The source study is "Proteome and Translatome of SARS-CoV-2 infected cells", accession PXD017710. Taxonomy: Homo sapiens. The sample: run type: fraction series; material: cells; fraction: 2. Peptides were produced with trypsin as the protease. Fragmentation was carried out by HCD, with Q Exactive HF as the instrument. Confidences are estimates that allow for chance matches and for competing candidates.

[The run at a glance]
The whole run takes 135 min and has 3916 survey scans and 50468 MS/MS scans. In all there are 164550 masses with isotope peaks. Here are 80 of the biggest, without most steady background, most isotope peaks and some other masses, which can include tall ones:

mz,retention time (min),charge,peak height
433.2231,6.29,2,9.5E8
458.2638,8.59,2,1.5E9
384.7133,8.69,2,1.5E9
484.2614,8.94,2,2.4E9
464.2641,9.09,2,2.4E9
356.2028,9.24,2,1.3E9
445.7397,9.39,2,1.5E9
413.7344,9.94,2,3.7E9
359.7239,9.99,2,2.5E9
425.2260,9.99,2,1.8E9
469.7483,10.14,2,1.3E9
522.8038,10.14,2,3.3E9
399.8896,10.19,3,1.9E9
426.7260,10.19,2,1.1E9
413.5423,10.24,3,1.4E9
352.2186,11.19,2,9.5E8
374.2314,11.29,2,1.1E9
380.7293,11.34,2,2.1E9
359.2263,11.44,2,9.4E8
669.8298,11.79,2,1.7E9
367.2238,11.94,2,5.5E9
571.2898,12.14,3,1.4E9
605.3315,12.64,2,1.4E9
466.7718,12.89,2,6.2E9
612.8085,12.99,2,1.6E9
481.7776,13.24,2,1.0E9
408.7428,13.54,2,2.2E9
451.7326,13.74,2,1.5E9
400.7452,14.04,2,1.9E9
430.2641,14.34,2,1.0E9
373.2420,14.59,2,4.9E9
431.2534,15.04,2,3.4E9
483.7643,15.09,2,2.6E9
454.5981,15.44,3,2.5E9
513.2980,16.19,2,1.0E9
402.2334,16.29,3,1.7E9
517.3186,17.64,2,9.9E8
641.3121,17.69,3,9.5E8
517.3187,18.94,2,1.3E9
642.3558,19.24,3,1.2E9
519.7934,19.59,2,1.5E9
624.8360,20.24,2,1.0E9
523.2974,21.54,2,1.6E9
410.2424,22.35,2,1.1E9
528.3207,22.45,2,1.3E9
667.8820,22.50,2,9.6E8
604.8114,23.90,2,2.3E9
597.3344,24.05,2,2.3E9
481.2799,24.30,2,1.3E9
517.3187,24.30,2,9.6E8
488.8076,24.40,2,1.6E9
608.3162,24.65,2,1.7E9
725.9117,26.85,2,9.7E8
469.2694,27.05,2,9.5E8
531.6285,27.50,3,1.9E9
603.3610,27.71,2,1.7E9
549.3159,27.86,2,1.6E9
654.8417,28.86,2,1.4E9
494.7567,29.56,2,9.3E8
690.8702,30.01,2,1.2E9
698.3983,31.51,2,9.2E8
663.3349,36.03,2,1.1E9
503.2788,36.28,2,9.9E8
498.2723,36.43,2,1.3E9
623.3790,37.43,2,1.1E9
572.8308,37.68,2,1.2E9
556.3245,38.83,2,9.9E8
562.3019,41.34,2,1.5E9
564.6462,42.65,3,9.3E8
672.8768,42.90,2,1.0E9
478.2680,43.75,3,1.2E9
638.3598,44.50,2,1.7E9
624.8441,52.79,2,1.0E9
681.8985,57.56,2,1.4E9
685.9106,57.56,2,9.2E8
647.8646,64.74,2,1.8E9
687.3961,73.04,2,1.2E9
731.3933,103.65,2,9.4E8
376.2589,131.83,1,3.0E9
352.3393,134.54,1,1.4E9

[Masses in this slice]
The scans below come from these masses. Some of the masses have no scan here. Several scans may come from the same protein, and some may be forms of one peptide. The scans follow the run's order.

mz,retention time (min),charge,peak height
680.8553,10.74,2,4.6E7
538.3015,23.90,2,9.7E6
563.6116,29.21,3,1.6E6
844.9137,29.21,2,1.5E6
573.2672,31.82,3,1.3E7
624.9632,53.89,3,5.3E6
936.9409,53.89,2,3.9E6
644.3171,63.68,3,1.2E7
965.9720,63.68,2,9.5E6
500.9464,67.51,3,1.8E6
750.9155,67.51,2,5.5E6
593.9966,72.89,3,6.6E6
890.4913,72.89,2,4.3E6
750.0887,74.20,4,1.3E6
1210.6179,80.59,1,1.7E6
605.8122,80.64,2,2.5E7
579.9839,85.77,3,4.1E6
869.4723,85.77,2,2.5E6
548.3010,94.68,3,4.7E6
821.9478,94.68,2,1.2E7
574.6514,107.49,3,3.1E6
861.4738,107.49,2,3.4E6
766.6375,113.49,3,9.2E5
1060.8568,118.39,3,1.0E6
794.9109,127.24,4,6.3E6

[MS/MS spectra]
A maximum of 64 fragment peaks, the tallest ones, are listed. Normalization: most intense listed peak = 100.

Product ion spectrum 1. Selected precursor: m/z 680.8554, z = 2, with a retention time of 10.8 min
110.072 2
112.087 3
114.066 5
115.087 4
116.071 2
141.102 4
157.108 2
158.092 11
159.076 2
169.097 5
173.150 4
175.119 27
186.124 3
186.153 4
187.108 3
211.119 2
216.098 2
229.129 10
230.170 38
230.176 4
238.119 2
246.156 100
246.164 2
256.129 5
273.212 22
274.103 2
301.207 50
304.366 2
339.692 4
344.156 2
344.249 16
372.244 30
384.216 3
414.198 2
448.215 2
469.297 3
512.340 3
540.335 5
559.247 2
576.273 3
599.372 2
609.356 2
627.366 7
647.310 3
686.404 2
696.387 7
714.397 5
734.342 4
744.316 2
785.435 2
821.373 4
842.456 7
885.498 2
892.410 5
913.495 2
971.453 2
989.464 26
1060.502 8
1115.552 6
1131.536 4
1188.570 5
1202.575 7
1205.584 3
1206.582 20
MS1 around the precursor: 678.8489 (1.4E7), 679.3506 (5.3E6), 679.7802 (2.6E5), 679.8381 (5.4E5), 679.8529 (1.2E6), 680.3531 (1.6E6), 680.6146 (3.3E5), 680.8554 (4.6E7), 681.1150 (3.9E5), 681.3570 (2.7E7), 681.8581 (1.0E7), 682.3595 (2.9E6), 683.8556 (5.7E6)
Marked peaks: 175.119 y1 | 246.156 y2 | 448.215 y4 | 576.273 y6 | 647.310 y7 | 734.342 y8 | 821.373 y9 | 892.410 y10 | 989.464 y11 | 1060.502 y12 | 301.207 b1 | 372.244 b2 | 469.297 b3 | 540.335 b4 | 627.366 b5 | 714.397 b6 | 785.435 b7 | 842.456 b8 | 913.495 b9 | 1115.552 b11 | 157.108 y1-H2O | 158.092 y1-NH3 | 229.129 y2-NH3 | 344.156 y3-NH3 | 559.247 y6-NH3 | 971.453 y11-H2O | 609.356 b5-H2O | 696.387 b6-H2O | 273.212 a1 | 344.249 a2 | 512.340 a4 | 599.372 a5 | 686.404 a6 | 885.498 a9 | 141.102 internal AP-CO | 159.076 internal AS | 169.097 internal AP | 216.098 internal SAG | 238.119 internal PAS-H2O | 256.129 internal PAS | 274.103 internal ASD | 414.198 internal PASSA | 112.087 immonium R-NH3 | 230.170 tag ion
First choice: (tmt)-AAPASSAGASDAR (confident)

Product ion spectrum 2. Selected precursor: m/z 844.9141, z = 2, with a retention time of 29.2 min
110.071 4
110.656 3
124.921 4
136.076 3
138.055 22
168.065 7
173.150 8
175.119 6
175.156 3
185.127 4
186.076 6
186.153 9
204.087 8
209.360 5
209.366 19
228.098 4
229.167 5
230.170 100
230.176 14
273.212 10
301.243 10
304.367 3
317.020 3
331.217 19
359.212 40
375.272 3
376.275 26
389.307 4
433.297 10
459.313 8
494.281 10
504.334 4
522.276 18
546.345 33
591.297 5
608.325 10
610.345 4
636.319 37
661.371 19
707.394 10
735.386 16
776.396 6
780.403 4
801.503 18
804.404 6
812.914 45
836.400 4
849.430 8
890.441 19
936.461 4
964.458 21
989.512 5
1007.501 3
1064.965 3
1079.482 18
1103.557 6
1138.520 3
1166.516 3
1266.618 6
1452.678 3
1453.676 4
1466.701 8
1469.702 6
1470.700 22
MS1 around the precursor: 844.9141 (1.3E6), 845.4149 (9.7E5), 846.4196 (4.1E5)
Marked peaks: 376.275 y1 | 610.345 y3 | 359.212 b1 | 522.276 b2 | 636.319 b3 | 735.386 b4 | 849.430 b5 | 964.458 b6 | 1079.482 b7 | 1166.516 b8 | 459.313 y2-CH4SO | 546.345 y3-CH4SO | 661.371 y4-CH4SO | 776.396 y5-CH4SO | 890.441 y6-CH4SO | 989.512 y7-CH4SO | 1103.557 y8-CH4SO | 1266.618 y9-CH4SO | 331.217 a1 | 494.281 a2 | 608.325 a3 | 707.394 a4 | 936.461 a6 | 1138.520 a8 | 812.914 p-CH4SO++ | 836.400 p-NH3++ | 136.076 immonium Y | 230.170 tag ion
First choice: (tmt)-EYNVNDDSM(ox)K(tmt) (confident)

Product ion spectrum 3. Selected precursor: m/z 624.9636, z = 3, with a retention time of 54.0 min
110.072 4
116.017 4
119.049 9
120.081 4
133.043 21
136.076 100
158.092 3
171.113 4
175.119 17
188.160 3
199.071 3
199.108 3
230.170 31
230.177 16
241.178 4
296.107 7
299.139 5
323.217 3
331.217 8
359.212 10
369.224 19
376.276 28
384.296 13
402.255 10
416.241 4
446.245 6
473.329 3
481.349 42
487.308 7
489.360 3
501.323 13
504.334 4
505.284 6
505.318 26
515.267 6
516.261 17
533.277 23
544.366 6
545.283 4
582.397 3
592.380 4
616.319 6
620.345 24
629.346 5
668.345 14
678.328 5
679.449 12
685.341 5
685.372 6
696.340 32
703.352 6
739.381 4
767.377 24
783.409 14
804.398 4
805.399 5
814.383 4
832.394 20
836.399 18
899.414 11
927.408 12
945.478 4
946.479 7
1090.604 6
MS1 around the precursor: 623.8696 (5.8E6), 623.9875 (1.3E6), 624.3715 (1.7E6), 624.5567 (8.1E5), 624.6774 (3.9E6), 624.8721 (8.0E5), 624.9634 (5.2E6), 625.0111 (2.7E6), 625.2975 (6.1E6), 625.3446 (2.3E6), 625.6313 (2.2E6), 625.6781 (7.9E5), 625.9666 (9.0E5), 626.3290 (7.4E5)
Marked peaks: 376.276 y1 | 505.318 y2 | 620.345 y3 | 783.409 y4 | 946.479 y5 | 359.212 b1 | 446.245 b2 | 533.277 b3 | 696.340 b4 | 767.377 b5 | 927.408 b6 | 487.308 y2-H2O | 515.267 b3-H2O | 678.328 b4-H2O | 331.217 a1 | 505.284 a3 | 668.345 a4 | 739.381 a5 | 899.414 a6 | 133.043 immonium C(cam) | 136.076 immonium Y | 230.170 tag ion
First choice: (tmt)-ESSYAC(cam)YYDEK(tmt) (confident)

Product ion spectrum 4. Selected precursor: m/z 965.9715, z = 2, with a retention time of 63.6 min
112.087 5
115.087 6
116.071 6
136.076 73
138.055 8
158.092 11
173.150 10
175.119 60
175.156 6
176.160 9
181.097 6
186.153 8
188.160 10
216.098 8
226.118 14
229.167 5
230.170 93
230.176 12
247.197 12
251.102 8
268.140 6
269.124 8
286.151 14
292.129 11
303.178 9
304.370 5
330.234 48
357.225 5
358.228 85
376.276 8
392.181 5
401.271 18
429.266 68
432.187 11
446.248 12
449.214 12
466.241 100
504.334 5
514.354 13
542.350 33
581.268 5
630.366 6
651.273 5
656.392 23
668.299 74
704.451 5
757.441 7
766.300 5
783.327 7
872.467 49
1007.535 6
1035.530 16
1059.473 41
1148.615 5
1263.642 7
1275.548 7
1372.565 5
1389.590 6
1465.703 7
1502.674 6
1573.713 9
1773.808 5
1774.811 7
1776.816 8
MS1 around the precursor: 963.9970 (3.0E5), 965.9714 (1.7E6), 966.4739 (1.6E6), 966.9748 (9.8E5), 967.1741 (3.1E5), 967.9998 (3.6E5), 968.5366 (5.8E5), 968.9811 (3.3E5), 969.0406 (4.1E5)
Marked peaks: 175.119 y1 | 303.178 y2 | 466.241 y3 | 581.268 y4 | 668.299 y5 | 783.327 y6 | 1059.473 y8 | 1275.548 y10 | 1389.590 y11 | 1502.674 y12 | 1573.713 y13 | 358.228 b1 | 429.266 b2 | 542.350 b3 | 656.392 b4 | 757.441 b5 | 872.467 b6 | 1035.530 b7 | 1148.615 b8 | 1263.642 b9 | 1465.703 b11 | 158.092 y1-NH3 | 286.151 y2-NH3 | 449.214 y3-NH3 | 651.273 y5-NH3 | 766.300 y6-NH3 | 1372.565 y11-NH3 | 330.234 a1 | 401.271 a2 | 514.354 a3 | 1007.535 a7 | 216.098 internal NT | 292.129 internal YQ | 392.181 internal DYL | 112.087 immonium R-NH3 | 136.076 immonium Y | 230.170 tag ion
First choice: (tmt)-QALNTDYLDSDYQR (confident)

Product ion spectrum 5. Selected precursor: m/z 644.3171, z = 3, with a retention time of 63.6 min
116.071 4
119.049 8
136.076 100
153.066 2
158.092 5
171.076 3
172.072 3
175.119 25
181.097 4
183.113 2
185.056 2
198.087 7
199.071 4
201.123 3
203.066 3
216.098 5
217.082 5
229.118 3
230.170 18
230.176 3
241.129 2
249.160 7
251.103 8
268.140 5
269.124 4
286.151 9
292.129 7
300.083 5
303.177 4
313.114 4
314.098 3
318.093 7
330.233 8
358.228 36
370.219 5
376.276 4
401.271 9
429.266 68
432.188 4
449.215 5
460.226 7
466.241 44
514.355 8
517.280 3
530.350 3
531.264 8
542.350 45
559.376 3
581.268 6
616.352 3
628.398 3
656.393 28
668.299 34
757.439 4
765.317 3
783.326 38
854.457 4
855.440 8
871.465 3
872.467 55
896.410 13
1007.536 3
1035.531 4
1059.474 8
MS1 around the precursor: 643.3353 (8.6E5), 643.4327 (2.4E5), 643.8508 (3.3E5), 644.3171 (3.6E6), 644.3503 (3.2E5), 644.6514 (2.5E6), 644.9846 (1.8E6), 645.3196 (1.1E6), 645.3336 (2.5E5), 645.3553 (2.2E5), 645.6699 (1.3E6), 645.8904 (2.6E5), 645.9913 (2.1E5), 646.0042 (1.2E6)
The same neutral mass as scan 4, at another charge and at about the same time. Recurring here: that scan's b7, y1, y2, y3, y4, y5, y6 and y8.
Marked peaks: 175.119 y1 | 303.177 y2 | 466.241 y3 | 581.268 y4 | 668.299 y5 | 783.326 y6 | 896.410 y7 | 1059.474 y8 | 358.228 b1 | 429.266 b2 | 542.350 b3 | 656.393 b4 | 757.439 b5 | 872.467 b6 | 1035.531 b7 | 158.092 y1-NH3 | 286.151 y2-NH3 | 449.215 y3-NH3 | 765.317 y6-H2O | 854.457 b6-H2O | 855.440 b6-NH3 | 330.233 a1 | 401.271 a2 | 514.355 a3 | 628.398 a4 | 1007.536 a7 | 185.056 internal DS-H2O | 198.087 internal NT-H2O | 199.071 internal TD-H2O | 201.123 internal LD-CO | 203.066 internal DS | 216.098 internal NT | 217.082 internal TD | 229.118 internal LD | 292.129 internal YQ | 300.083 internal DSD-H2O | 318.093 internal DSD | 136.076 immonium Y | 230.170 tag ion
First choice: (tmt)-QALNTDYLDSDYQR (confident)

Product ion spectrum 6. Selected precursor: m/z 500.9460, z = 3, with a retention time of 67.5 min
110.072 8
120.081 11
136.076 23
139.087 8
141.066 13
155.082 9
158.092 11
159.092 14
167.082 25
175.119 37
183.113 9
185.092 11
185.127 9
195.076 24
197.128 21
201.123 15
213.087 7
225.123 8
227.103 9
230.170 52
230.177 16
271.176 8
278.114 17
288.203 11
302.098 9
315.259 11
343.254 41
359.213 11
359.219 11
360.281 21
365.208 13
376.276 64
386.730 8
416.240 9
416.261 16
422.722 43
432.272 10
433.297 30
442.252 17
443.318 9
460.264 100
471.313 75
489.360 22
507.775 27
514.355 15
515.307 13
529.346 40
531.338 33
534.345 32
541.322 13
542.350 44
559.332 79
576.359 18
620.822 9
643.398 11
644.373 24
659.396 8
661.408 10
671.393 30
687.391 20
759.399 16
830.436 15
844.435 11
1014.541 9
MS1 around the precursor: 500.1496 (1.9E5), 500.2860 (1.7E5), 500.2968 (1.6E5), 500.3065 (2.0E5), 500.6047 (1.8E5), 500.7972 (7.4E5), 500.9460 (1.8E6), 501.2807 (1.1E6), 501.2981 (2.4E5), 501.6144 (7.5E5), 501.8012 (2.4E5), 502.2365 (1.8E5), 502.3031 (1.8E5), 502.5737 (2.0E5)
Marked peaks: 175.119 y1 | 288.203 y2 | 416.261 y3 | 529.346 y4 | 644.373 y5 | 759.399 y6 | 830.436 y7 | 343.254 b1 | 471.313 b2 | 542.350 b3 | 671.393 b4 | 158.092 y1-NH3 | 271.176 y2-NH3 | 315.259 a1 | 443.318 a2 | 514.355 a3 | 643.398 a4 | 302.098 internal ADD | 230.170 tag ion
First choice: (tmt)-LQAEADDLQIR (confident)

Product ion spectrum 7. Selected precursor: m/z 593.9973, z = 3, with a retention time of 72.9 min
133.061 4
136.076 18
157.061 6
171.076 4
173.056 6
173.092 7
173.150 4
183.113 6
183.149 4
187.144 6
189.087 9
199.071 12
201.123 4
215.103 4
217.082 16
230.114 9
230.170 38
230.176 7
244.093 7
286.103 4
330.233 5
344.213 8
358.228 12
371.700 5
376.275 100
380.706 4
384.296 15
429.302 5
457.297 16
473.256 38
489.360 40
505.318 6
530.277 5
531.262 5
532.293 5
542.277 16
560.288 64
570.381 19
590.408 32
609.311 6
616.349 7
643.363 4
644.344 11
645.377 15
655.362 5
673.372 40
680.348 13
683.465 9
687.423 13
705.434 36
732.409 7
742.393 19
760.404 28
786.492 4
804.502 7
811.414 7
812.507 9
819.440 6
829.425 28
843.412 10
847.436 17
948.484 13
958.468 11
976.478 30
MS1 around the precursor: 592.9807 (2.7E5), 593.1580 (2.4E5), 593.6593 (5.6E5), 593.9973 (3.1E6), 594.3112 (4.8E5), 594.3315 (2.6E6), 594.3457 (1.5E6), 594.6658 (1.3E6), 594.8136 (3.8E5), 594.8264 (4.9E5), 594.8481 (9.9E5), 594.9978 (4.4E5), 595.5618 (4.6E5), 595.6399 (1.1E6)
Marked peaks: 376.275 y1 | 489.360 y2 | 590.408 y3 | 705.434 y4 | 804.502 y5 | 358.228 b1 | 473.256 b2 | 560.288 b3 | 673.372 b4 | 760.404 b5 | 847.436 b6 | 976.478 b7 | 687.423 y4-H2O | 344.213 y4-H2O++ | 786.492 y5-H2O | 542.277 b3-H2O | 655.362 b4-H2O | 742.393 b5-H2O | 829.425 b6-H2O | 958.468 b7-H2O | 330.233 a1 | 532.293 a3 | 645.377 a4 | 732.409 a5 | 819.440 a6 | 948.484 a7 | 183.113 internal SL-H2O | 189.087 internal SE-CO | 199.071 internal SE-H2O | 201.123 internal SL | 215.103 internal VD | 217.082 internal SE | 230.170 tag ion
First choice: (tmt)-QDSLSSEVDTLK(tmt) (confident)

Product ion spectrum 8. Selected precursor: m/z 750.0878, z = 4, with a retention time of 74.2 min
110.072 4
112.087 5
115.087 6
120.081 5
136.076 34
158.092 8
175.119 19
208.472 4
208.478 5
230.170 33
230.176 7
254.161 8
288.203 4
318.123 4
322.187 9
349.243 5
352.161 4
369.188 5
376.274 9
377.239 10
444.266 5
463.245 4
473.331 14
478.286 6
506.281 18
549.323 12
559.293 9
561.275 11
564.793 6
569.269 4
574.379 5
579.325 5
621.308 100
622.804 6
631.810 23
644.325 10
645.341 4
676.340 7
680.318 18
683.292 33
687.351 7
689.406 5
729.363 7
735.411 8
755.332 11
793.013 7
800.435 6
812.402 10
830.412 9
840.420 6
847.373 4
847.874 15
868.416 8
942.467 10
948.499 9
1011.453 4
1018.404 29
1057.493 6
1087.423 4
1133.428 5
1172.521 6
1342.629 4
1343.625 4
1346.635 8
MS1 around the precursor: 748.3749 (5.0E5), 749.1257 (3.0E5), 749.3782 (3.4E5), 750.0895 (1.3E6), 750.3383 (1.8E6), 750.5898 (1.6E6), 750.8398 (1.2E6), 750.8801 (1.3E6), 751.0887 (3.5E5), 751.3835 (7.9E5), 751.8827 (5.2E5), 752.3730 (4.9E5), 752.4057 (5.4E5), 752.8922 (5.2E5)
Marked peaks: 175.119 y1 | 683.292 y5 | 1018.404 y8 | 1133.428 y9 | 847.373 y14++ | 793.013 y20+++ | 377.239 b1 | 506.281 b2 | 621.308 b3 | 158.092 y1-NH3 | 318.123 y2-NH3 | 349.243 a1 | 478.286 a2 | 254.161 internal PR | 369.188 internal DPR | 569.269 internal PRDAE | 112.087 immonium R-NH3 | 120.081 immonium F | 136.076 immonium Y | 230.170 tag ion
First choice: (tmt)-FEDPRDAEDAIYGRN(deam)GYDYGQC(cam)R (probable)

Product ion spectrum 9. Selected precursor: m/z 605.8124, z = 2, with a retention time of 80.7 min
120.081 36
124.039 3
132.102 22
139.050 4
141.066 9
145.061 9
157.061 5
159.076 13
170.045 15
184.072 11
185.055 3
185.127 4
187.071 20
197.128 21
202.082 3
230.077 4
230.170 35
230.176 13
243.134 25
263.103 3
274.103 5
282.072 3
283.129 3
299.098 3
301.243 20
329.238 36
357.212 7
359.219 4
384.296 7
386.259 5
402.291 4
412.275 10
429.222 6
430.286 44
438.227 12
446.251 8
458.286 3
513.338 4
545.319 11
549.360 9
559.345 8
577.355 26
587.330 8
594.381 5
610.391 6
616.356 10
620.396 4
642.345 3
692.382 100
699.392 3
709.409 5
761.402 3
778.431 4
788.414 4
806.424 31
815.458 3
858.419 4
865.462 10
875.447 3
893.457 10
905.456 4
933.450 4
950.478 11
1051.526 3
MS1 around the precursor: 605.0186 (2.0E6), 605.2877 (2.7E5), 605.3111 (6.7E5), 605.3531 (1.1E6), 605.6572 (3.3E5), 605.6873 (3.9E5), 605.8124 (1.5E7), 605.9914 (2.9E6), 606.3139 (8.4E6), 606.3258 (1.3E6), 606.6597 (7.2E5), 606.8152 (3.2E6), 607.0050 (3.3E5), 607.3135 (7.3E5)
Marked peaks: 132.102 y1 | 329.238 b1 | 430.286 b2 | 577.355 b3 | 692.382 b4 | 806.424 b5 | 893.457 b6 | 950.478 b7 | 243.134 y2-H2O | 412.275 b2-H2O | 559.345 b3-H2O | 788.414 b5-H2O | 875.447 b6-H2O | 933.450 b7-NH3 | 301.243 a1 | 402.291 a2 | 549.360 a3 | 778.431 a5 | 865.462 a6 | 145.061 internal SG | 159.076 internal GE-CO | 184.072 internal NS-H2O | 187.071 internal GE | 202.082 internal NS | 230.077 internal DN | 263.103 internal FD | 274.103 internal SGE | 120.081 immonium F | 230.170 tag ion
First choice: (tmt)-VTFDNSGEL (confident)

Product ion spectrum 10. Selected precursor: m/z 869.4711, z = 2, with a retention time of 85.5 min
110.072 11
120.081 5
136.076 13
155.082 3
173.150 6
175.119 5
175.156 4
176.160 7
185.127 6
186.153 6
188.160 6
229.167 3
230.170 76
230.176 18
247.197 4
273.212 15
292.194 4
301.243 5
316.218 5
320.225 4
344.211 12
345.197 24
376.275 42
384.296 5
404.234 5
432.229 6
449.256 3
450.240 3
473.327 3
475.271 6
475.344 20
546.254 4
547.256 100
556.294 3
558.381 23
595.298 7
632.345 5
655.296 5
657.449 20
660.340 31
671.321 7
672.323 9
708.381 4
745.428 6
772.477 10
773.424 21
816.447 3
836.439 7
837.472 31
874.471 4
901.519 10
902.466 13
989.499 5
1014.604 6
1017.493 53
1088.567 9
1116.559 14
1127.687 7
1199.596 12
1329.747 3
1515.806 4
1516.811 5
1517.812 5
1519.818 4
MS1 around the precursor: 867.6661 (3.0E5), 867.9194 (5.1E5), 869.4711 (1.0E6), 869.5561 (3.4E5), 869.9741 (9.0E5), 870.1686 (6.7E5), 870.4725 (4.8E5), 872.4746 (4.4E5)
Marked peaks: 376.275 y1 | 475.344 y2 | 345.197 b1 | 432.229 b2 | 547.256 b3 | 660.340 b4 | 773.424 b5 | 902.466 b6 | 1017.493 b7 | 1116.559 b8 | 558.381 y3-CH4SO | 657.449 y4-CH4SO | 772.477 y5-CH4SO | 901.519 y6-CH4SO | 1014.604 y7-CH4SO | 1127.687 y8-CH4SO | 1329.747 y10-CH4SO | 1199.596 b9-CH4SO | 404.234 a2 | 632.345 a4 | 745.428 a5 | 874.471 a6 | 989.499 a7 | 1088.567 a8 | 837.472 p-CH4SO++ | 230.170 tag ion
First choice: (tmt)-DSDIIEDVM(ox)VK(tmt) (confident)

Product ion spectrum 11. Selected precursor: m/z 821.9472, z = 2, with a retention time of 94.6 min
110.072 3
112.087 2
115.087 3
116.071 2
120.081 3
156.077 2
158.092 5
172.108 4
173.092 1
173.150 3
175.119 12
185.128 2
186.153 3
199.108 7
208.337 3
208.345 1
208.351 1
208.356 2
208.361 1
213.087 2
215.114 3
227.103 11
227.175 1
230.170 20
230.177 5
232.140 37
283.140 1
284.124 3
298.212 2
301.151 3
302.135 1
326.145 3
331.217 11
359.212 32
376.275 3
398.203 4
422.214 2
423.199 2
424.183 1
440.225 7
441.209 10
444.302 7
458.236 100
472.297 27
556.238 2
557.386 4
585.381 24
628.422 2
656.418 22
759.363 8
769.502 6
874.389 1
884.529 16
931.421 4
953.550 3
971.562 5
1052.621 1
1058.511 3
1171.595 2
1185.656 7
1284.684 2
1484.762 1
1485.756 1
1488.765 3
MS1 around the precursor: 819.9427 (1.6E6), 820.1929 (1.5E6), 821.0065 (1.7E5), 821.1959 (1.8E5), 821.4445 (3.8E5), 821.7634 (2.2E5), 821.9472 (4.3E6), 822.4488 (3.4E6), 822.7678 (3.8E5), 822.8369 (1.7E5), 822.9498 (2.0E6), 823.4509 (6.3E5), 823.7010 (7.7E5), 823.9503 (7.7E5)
Marked peaks: 175.119 y1 | 232.140 y2 | 458.236 y4 | 759.363 y7 | 874.389 y8 | 1058.511 y10 | 1171.595 y11 | 1284.684 y12 | 359.212 b1 | 472.297 b2 | 585.381 b3 | 656.418 b4 | 769.502 b5 | 884.529 b6 | 971.562 b7 | 1185.656 b9 | 158.092 y1-NH3 | 215.114 y2-NH3 | 440.225 y4-H2O | 441.209 y4-NH3 | 556.238 y5-NH3 | 953.550 b7-H2O | 1052.621 b8-H2O | 331.217 a1 | 444.302 a2 | 557.386 a3 | 628.422 a4 | 185.128 internal LA | 199.108 internal PE-CO | 213.087 internal DP | 227.103 internal PE | 227.175 internal LL | 284.124 internal PEG | 298.212 internal LLA | 302.135 internal DSV | 112.087 immonium R-NH3 | 230.170 tag ion
First choice: (tmt)-ELLALDSVDPEGR (confident)

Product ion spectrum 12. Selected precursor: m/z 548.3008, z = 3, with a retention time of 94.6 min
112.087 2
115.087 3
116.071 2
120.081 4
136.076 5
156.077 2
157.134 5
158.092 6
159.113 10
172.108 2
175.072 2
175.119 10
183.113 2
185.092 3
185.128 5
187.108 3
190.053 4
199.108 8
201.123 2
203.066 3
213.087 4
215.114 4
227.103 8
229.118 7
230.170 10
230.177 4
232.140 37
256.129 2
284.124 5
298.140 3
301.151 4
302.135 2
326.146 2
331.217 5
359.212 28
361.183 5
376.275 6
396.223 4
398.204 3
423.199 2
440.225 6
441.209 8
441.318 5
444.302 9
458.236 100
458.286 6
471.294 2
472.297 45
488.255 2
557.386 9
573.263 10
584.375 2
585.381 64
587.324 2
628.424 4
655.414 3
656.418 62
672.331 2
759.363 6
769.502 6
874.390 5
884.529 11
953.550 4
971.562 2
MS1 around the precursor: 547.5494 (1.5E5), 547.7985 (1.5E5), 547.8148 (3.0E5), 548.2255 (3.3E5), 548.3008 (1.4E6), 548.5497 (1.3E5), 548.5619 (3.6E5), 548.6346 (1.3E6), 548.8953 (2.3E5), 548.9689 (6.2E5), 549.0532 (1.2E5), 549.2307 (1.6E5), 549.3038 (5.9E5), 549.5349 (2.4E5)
Same neutral mass as scan 11, at another charge and at about the same time. Recurring here: that scan's b5, b6, b7, y1, y2, y4, y7 and y8.
Marked peaks: 175.119 y1 | 232.140 y2 | 361.183 y3 | 458.236 y4 | 573.263 y5 | 672.331 y6 | 759.363 y7 | 874.390 y8 | 359.212 b1 | 472.297 b2 | 585.381 b3 | 656.418 b4 | 769.502 b5 | 884.529 b6 | 971.562 b7 | 158.092 y1-NH3 | 215.114 y2-NH3 | 440.225 y4-H2O | 441.209 y4-NH3 | 953.550 b7-H2O | 331.217 a1 | 444.302 a2 | 557.386 a3 | 628.424 a4 | 157.134 internal LA-CO | 159.113 internal SV-CO | 175.072 internal DS-CO | 185.092 internal DP-CO | 185.128 internal LA | 187.108 internal SV | 199.108 internal PE-CO | 201.123 internal LD-CO | 203.066 internal DS | 213.087 internal DP | 227.103 internal PE | 229.118 internal LD | 284.124 internal PEG | 302.135 internal DSV | 112.087 immonium R-NH3 | 230.170 tag ion
First choice: (tmt)-ELLALDSVDPEGR (confident)

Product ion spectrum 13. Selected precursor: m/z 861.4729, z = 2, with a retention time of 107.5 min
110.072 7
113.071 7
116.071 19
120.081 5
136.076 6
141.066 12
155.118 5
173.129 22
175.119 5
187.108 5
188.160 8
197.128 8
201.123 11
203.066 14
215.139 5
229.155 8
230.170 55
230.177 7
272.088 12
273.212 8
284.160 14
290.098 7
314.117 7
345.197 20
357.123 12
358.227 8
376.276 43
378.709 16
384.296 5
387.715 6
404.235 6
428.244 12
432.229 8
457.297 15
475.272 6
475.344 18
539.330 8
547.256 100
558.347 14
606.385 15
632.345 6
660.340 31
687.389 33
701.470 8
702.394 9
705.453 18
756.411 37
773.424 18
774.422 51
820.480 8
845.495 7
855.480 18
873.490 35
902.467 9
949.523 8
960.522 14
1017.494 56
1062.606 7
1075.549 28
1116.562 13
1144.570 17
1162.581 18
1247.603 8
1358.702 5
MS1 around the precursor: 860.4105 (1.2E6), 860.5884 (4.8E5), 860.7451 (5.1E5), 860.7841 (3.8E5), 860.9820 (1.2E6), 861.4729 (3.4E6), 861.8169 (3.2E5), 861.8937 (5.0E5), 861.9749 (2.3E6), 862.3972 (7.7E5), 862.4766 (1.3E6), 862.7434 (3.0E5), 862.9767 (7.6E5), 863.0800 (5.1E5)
Compared with scan 10, the neutral mass is about 16.00 Da lighter. The peaks in common include that scan's b3, b4, b5, b6, b7, b8, y1 and y2.
Marked peaks: 376.276 y1 | 475.344 y2 | 606.385 y3 | 705.453 y4 | 820.480 y5 | 949.523 y6 | 1062.606 y7 | 345.197 b1 | 432.229 b2 | 547.256 b3 | 660.340 b4 | 773.424 b5 | 902.467 b6 | 1017.494 b7 | 1116.562 b8 | 1247.603 b9 | 404.235 a2 | 632.345 a4 | 230.170 tag ion
First choice: (tmt)-DSDIIEDVMVK(tmt) (confident)

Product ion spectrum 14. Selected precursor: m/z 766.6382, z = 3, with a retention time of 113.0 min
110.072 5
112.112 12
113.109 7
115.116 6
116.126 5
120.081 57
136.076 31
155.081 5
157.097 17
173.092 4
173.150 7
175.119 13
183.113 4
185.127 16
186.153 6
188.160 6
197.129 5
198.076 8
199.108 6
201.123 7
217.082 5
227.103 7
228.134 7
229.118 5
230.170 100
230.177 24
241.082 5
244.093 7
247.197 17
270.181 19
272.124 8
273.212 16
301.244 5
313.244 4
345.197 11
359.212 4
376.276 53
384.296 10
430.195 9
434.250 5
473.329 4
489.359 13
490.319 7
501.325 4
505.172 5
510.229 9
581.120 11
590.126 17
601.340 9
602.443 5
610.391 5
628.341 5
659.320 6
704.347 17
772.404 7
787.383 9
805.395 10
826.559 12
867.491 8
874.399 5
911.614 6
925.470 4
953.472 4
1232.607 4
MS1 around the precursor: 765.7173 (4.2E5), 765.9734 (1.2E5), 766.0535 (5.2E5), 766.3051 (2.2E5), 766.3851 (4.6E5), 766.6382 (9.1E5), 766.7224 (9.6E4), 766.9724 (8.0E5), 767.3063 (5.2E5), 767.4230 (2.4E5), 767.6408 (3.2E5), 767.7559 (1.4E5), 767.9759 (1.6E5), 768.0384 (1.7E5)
Marked peaks: none
First choice: unidentified

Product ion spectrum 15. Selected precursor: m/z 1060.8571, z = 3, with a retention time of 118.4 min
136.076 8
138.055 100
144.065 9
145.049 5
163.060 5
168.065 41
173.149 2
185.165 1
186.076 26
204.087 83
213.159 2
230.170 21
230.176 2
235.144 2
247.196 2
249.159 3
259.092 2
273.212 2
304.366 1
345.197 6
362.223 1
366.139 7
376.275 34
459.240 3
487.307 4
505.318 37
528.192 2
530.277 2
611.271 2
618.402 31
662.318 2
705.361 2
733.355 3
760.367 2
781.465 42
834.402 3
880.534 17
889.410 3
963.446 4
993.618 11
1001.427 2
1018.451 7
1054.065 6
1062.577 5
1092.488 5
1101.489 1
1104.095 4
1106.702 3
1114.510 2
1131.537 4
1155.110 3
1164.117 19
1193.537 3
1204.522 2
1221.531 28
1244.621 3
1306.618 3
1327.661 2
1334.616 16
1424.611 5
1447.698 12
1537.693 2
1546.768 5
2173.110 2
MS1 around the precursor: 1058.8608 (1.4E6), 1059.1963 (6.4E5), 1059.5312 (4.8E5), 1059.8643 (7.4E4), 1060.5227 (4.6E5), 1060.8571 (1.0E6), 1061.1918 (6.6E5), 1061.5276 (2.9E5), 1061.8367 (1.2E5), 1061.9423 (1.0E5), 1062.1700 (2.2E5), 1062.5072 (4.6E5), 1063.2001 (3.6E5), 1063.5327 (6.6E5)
Marked peaks: 376.275 y1 | 505.318 y2 | 618.402 y3 | 781.465 y4 | 880.534 y5 | 993.618 y6 | 1106.702 y7 | 345.197 b1 | 459.240 b2 | 530.277 b3 | 760.367 b5 | 889.410 b6 | 1018.451 b7 | 1131.537 b8 | 1244.621 b9 | 487.307 y2-H2O | 1001.427 b7-NH3 | 1114.510 b8-NH3 | 138.055 HexNAc fragment oxonium | 144.065 HexNAc fragment oxonium | 168.065 HexNAc-2H2O oxonium | 186.076 HexNAc-H2O oxonium | 204.087 HexNAc oxonium | 366.139 HexHexNAc oxonium | 528.192 Hex2HexNAc oxonium | 1062.577 Y0++ | 1164.117 Y1++ | 185.165 internal LV-CO | 213.159 internal LV | 259.092 internal EE | 136.076 immonium Y | 230.170 tag ion
First choice: (tmt)-DNATEEEILVYLEK(tmt) with an N-glycan of about 1054 Da, composition not settled, taking the precursor as the M+2 isotope peak (probable)

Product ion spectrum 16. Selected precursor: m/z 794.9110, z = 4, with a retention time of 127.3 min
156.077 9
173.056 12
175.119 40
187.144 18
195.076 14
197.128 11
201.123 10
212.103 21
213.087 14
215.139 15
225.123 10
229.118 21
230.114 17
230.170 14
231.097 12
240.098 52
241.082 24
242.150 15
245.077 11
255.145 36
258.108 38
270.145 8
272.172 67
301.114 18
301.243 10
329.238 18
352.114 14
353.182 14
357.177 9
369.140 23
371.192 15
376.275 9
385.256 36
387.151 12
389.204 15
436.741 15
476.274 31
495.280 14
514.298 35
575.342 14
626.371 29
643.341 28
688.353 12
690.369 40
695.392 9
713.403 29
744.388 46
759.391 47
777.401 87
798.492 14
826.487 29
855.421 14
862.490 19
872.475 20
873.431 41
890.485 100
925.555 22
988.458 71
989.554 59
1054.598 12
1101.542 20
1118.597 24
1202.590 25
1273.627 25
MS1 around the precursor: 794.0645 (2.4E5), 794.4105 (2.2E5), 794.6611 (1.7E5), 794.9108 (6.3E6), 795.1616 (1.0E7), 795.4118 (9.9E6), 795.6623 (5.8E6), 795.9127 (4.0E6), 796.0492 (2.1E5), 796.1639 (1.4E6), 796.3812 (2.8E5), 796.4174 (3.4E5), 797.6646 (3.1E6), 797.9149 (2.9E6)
Marked peaks: 175.119 y1 | 272.172 y2 | 385.256 y3 | 514.298 y4 | 643.341 y5 | 744.388 y6 | 873.431 y7 | 988.458 y8 | 1101.542 y9 | 1202.590 y10 | 1273.627 y11 | 329.238 b1 | 476.274 b2 | 575.342 b3 | 690.369 b4 | 777.401 b5 | 890.485 b6 | 989.554 b7 | 1118.597 b8 | 255.145 y2-NH3 | 855.421 y7-H2O | 626.371 b4-CH4SO | 713.403 b5-CH4SO | 759.391 b5-H2O | 826.487 b6-CH4SO | 872.475 b6-H2O | 925.555 b7-CH4SO | 1054.598 b8-CH4SO | 301.243 a1 | 862.490 a6 | 187.144 internal TL-CO | 197.128 internal TL-H2O | 201.123 internal SL | 212.103 internal QT-H2O | 213.087 internal ET-H2O | 215.139 internal TL | 229.118 internal VE | 230.114 internal QT | 231.097 internal ET | 240.098 internal EQ-H2O | 242.150 internal IQ | 245.077 internal DE | 258.108 internal EQ | 353.182 internal QEI-H2O | 357.177 internal VEQ | 369.140 internal EQE-H2O | 371.192 internal QEI | 387.151 internal EQE | 230.170 tag ion
First choice: (tmt)-VM(ox)VDSLVEQEIQTSVATLDETEELPR (confident)

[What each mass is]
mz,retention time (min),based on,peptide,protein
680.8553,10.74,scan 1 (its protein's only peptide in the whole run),(tmt)-AAPASSAGASDAR,LPCAT1 (rests on one peptide)
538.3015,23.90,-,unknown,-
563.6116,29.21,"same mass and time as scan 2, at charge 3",(tmt)-EYNVNDDSM(ox)K(tmt),HLTF
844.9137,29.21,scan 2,(tmt)-EYNVNDDSM(ox)K(tmt),HLTF
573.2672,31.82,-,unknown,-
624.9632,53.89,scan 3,(tmt)-ESSYAC(cam)YYDEK(tmt),LGMN
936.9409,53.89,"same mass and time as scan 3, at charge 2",(tmt)-ESSYAC(cam)YYDEK(tmt),LGMN
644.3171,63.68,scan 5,(tmt)-QALNTDYLDSDYQR,ENDOD1
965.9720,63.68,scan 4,(tmt)-QALNTDYLDSDYQR,ENDOD1
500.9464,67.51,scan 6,(tmt)-LQAEADDLQIR,GOLGA3
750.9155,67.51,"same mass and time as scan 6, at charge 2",(tmt)-LQAEADDLQIR,GOLGA3
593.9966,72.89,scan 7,(tmt)-QDSLSSEVDTLK(tmt),GOLGA3
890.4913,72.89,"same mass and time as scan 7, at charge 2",(tmt)-QDSLSSEVDTLK(tmt),GOLGA3
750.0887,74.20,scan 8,(tmt)-FEDPRDAEDAIYGRN(deam)GYDYGQC(cam)R,SRSF9
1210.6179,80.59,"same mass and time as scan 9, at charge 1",(tmt)-VTFDNSGEL,ENDOD1
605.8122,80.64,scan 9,(tmt)-VTFDNSGEL,ENDOD1
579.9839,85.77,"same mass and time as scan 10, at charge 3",(tmt)-DSDIIEDVM(ox)VK(tmt),ENDOD1
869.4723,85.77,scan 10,(tmt)-DSDIIEDVM(ox)VK(tmt),ENDOD1
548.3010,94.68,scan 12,(tmt)-ELLALDSVDPEGR,BAG3
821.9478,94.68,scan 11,(tmt)-ELLALDSVDPEGR,BAG3
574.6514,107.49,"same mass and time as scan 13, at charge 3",(tmt)-DSDIIEDVMVK(tmt),ENDOD1
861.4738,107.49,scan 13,(tmt)-DSDIIEDVMVK(tmt),ENDOD1
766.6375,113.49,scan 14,unknown,-
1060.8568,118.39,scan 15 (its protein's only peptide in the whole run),"(tmt)-DNATEEEILVYLEK(tmt), glycosylated (about 1054 Da of glycan, composition uncertain), taking the precursor as the M+2 isotope peak",PSAP (rests on one peptide)
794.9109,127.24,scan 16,(tmt)-VM(ox)VDSLVEQEIQTSVATLDETEELPR,NUP107

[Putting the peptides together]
- Scans 4, 5, 9, 10 and 13: 3 peptides of Endonuclease domain-containing 1 protein (ENDOD1, O94919). These scans cover residues 128-141, 242-252 and 492-500 of its 500 residues.
- Scans 6 and 7: 2 peptides of Golgin subfamily A member 3 (GOLGA3, Q08378). These scans cover residues 463-474 and 1233-1243 of its 1498 residues.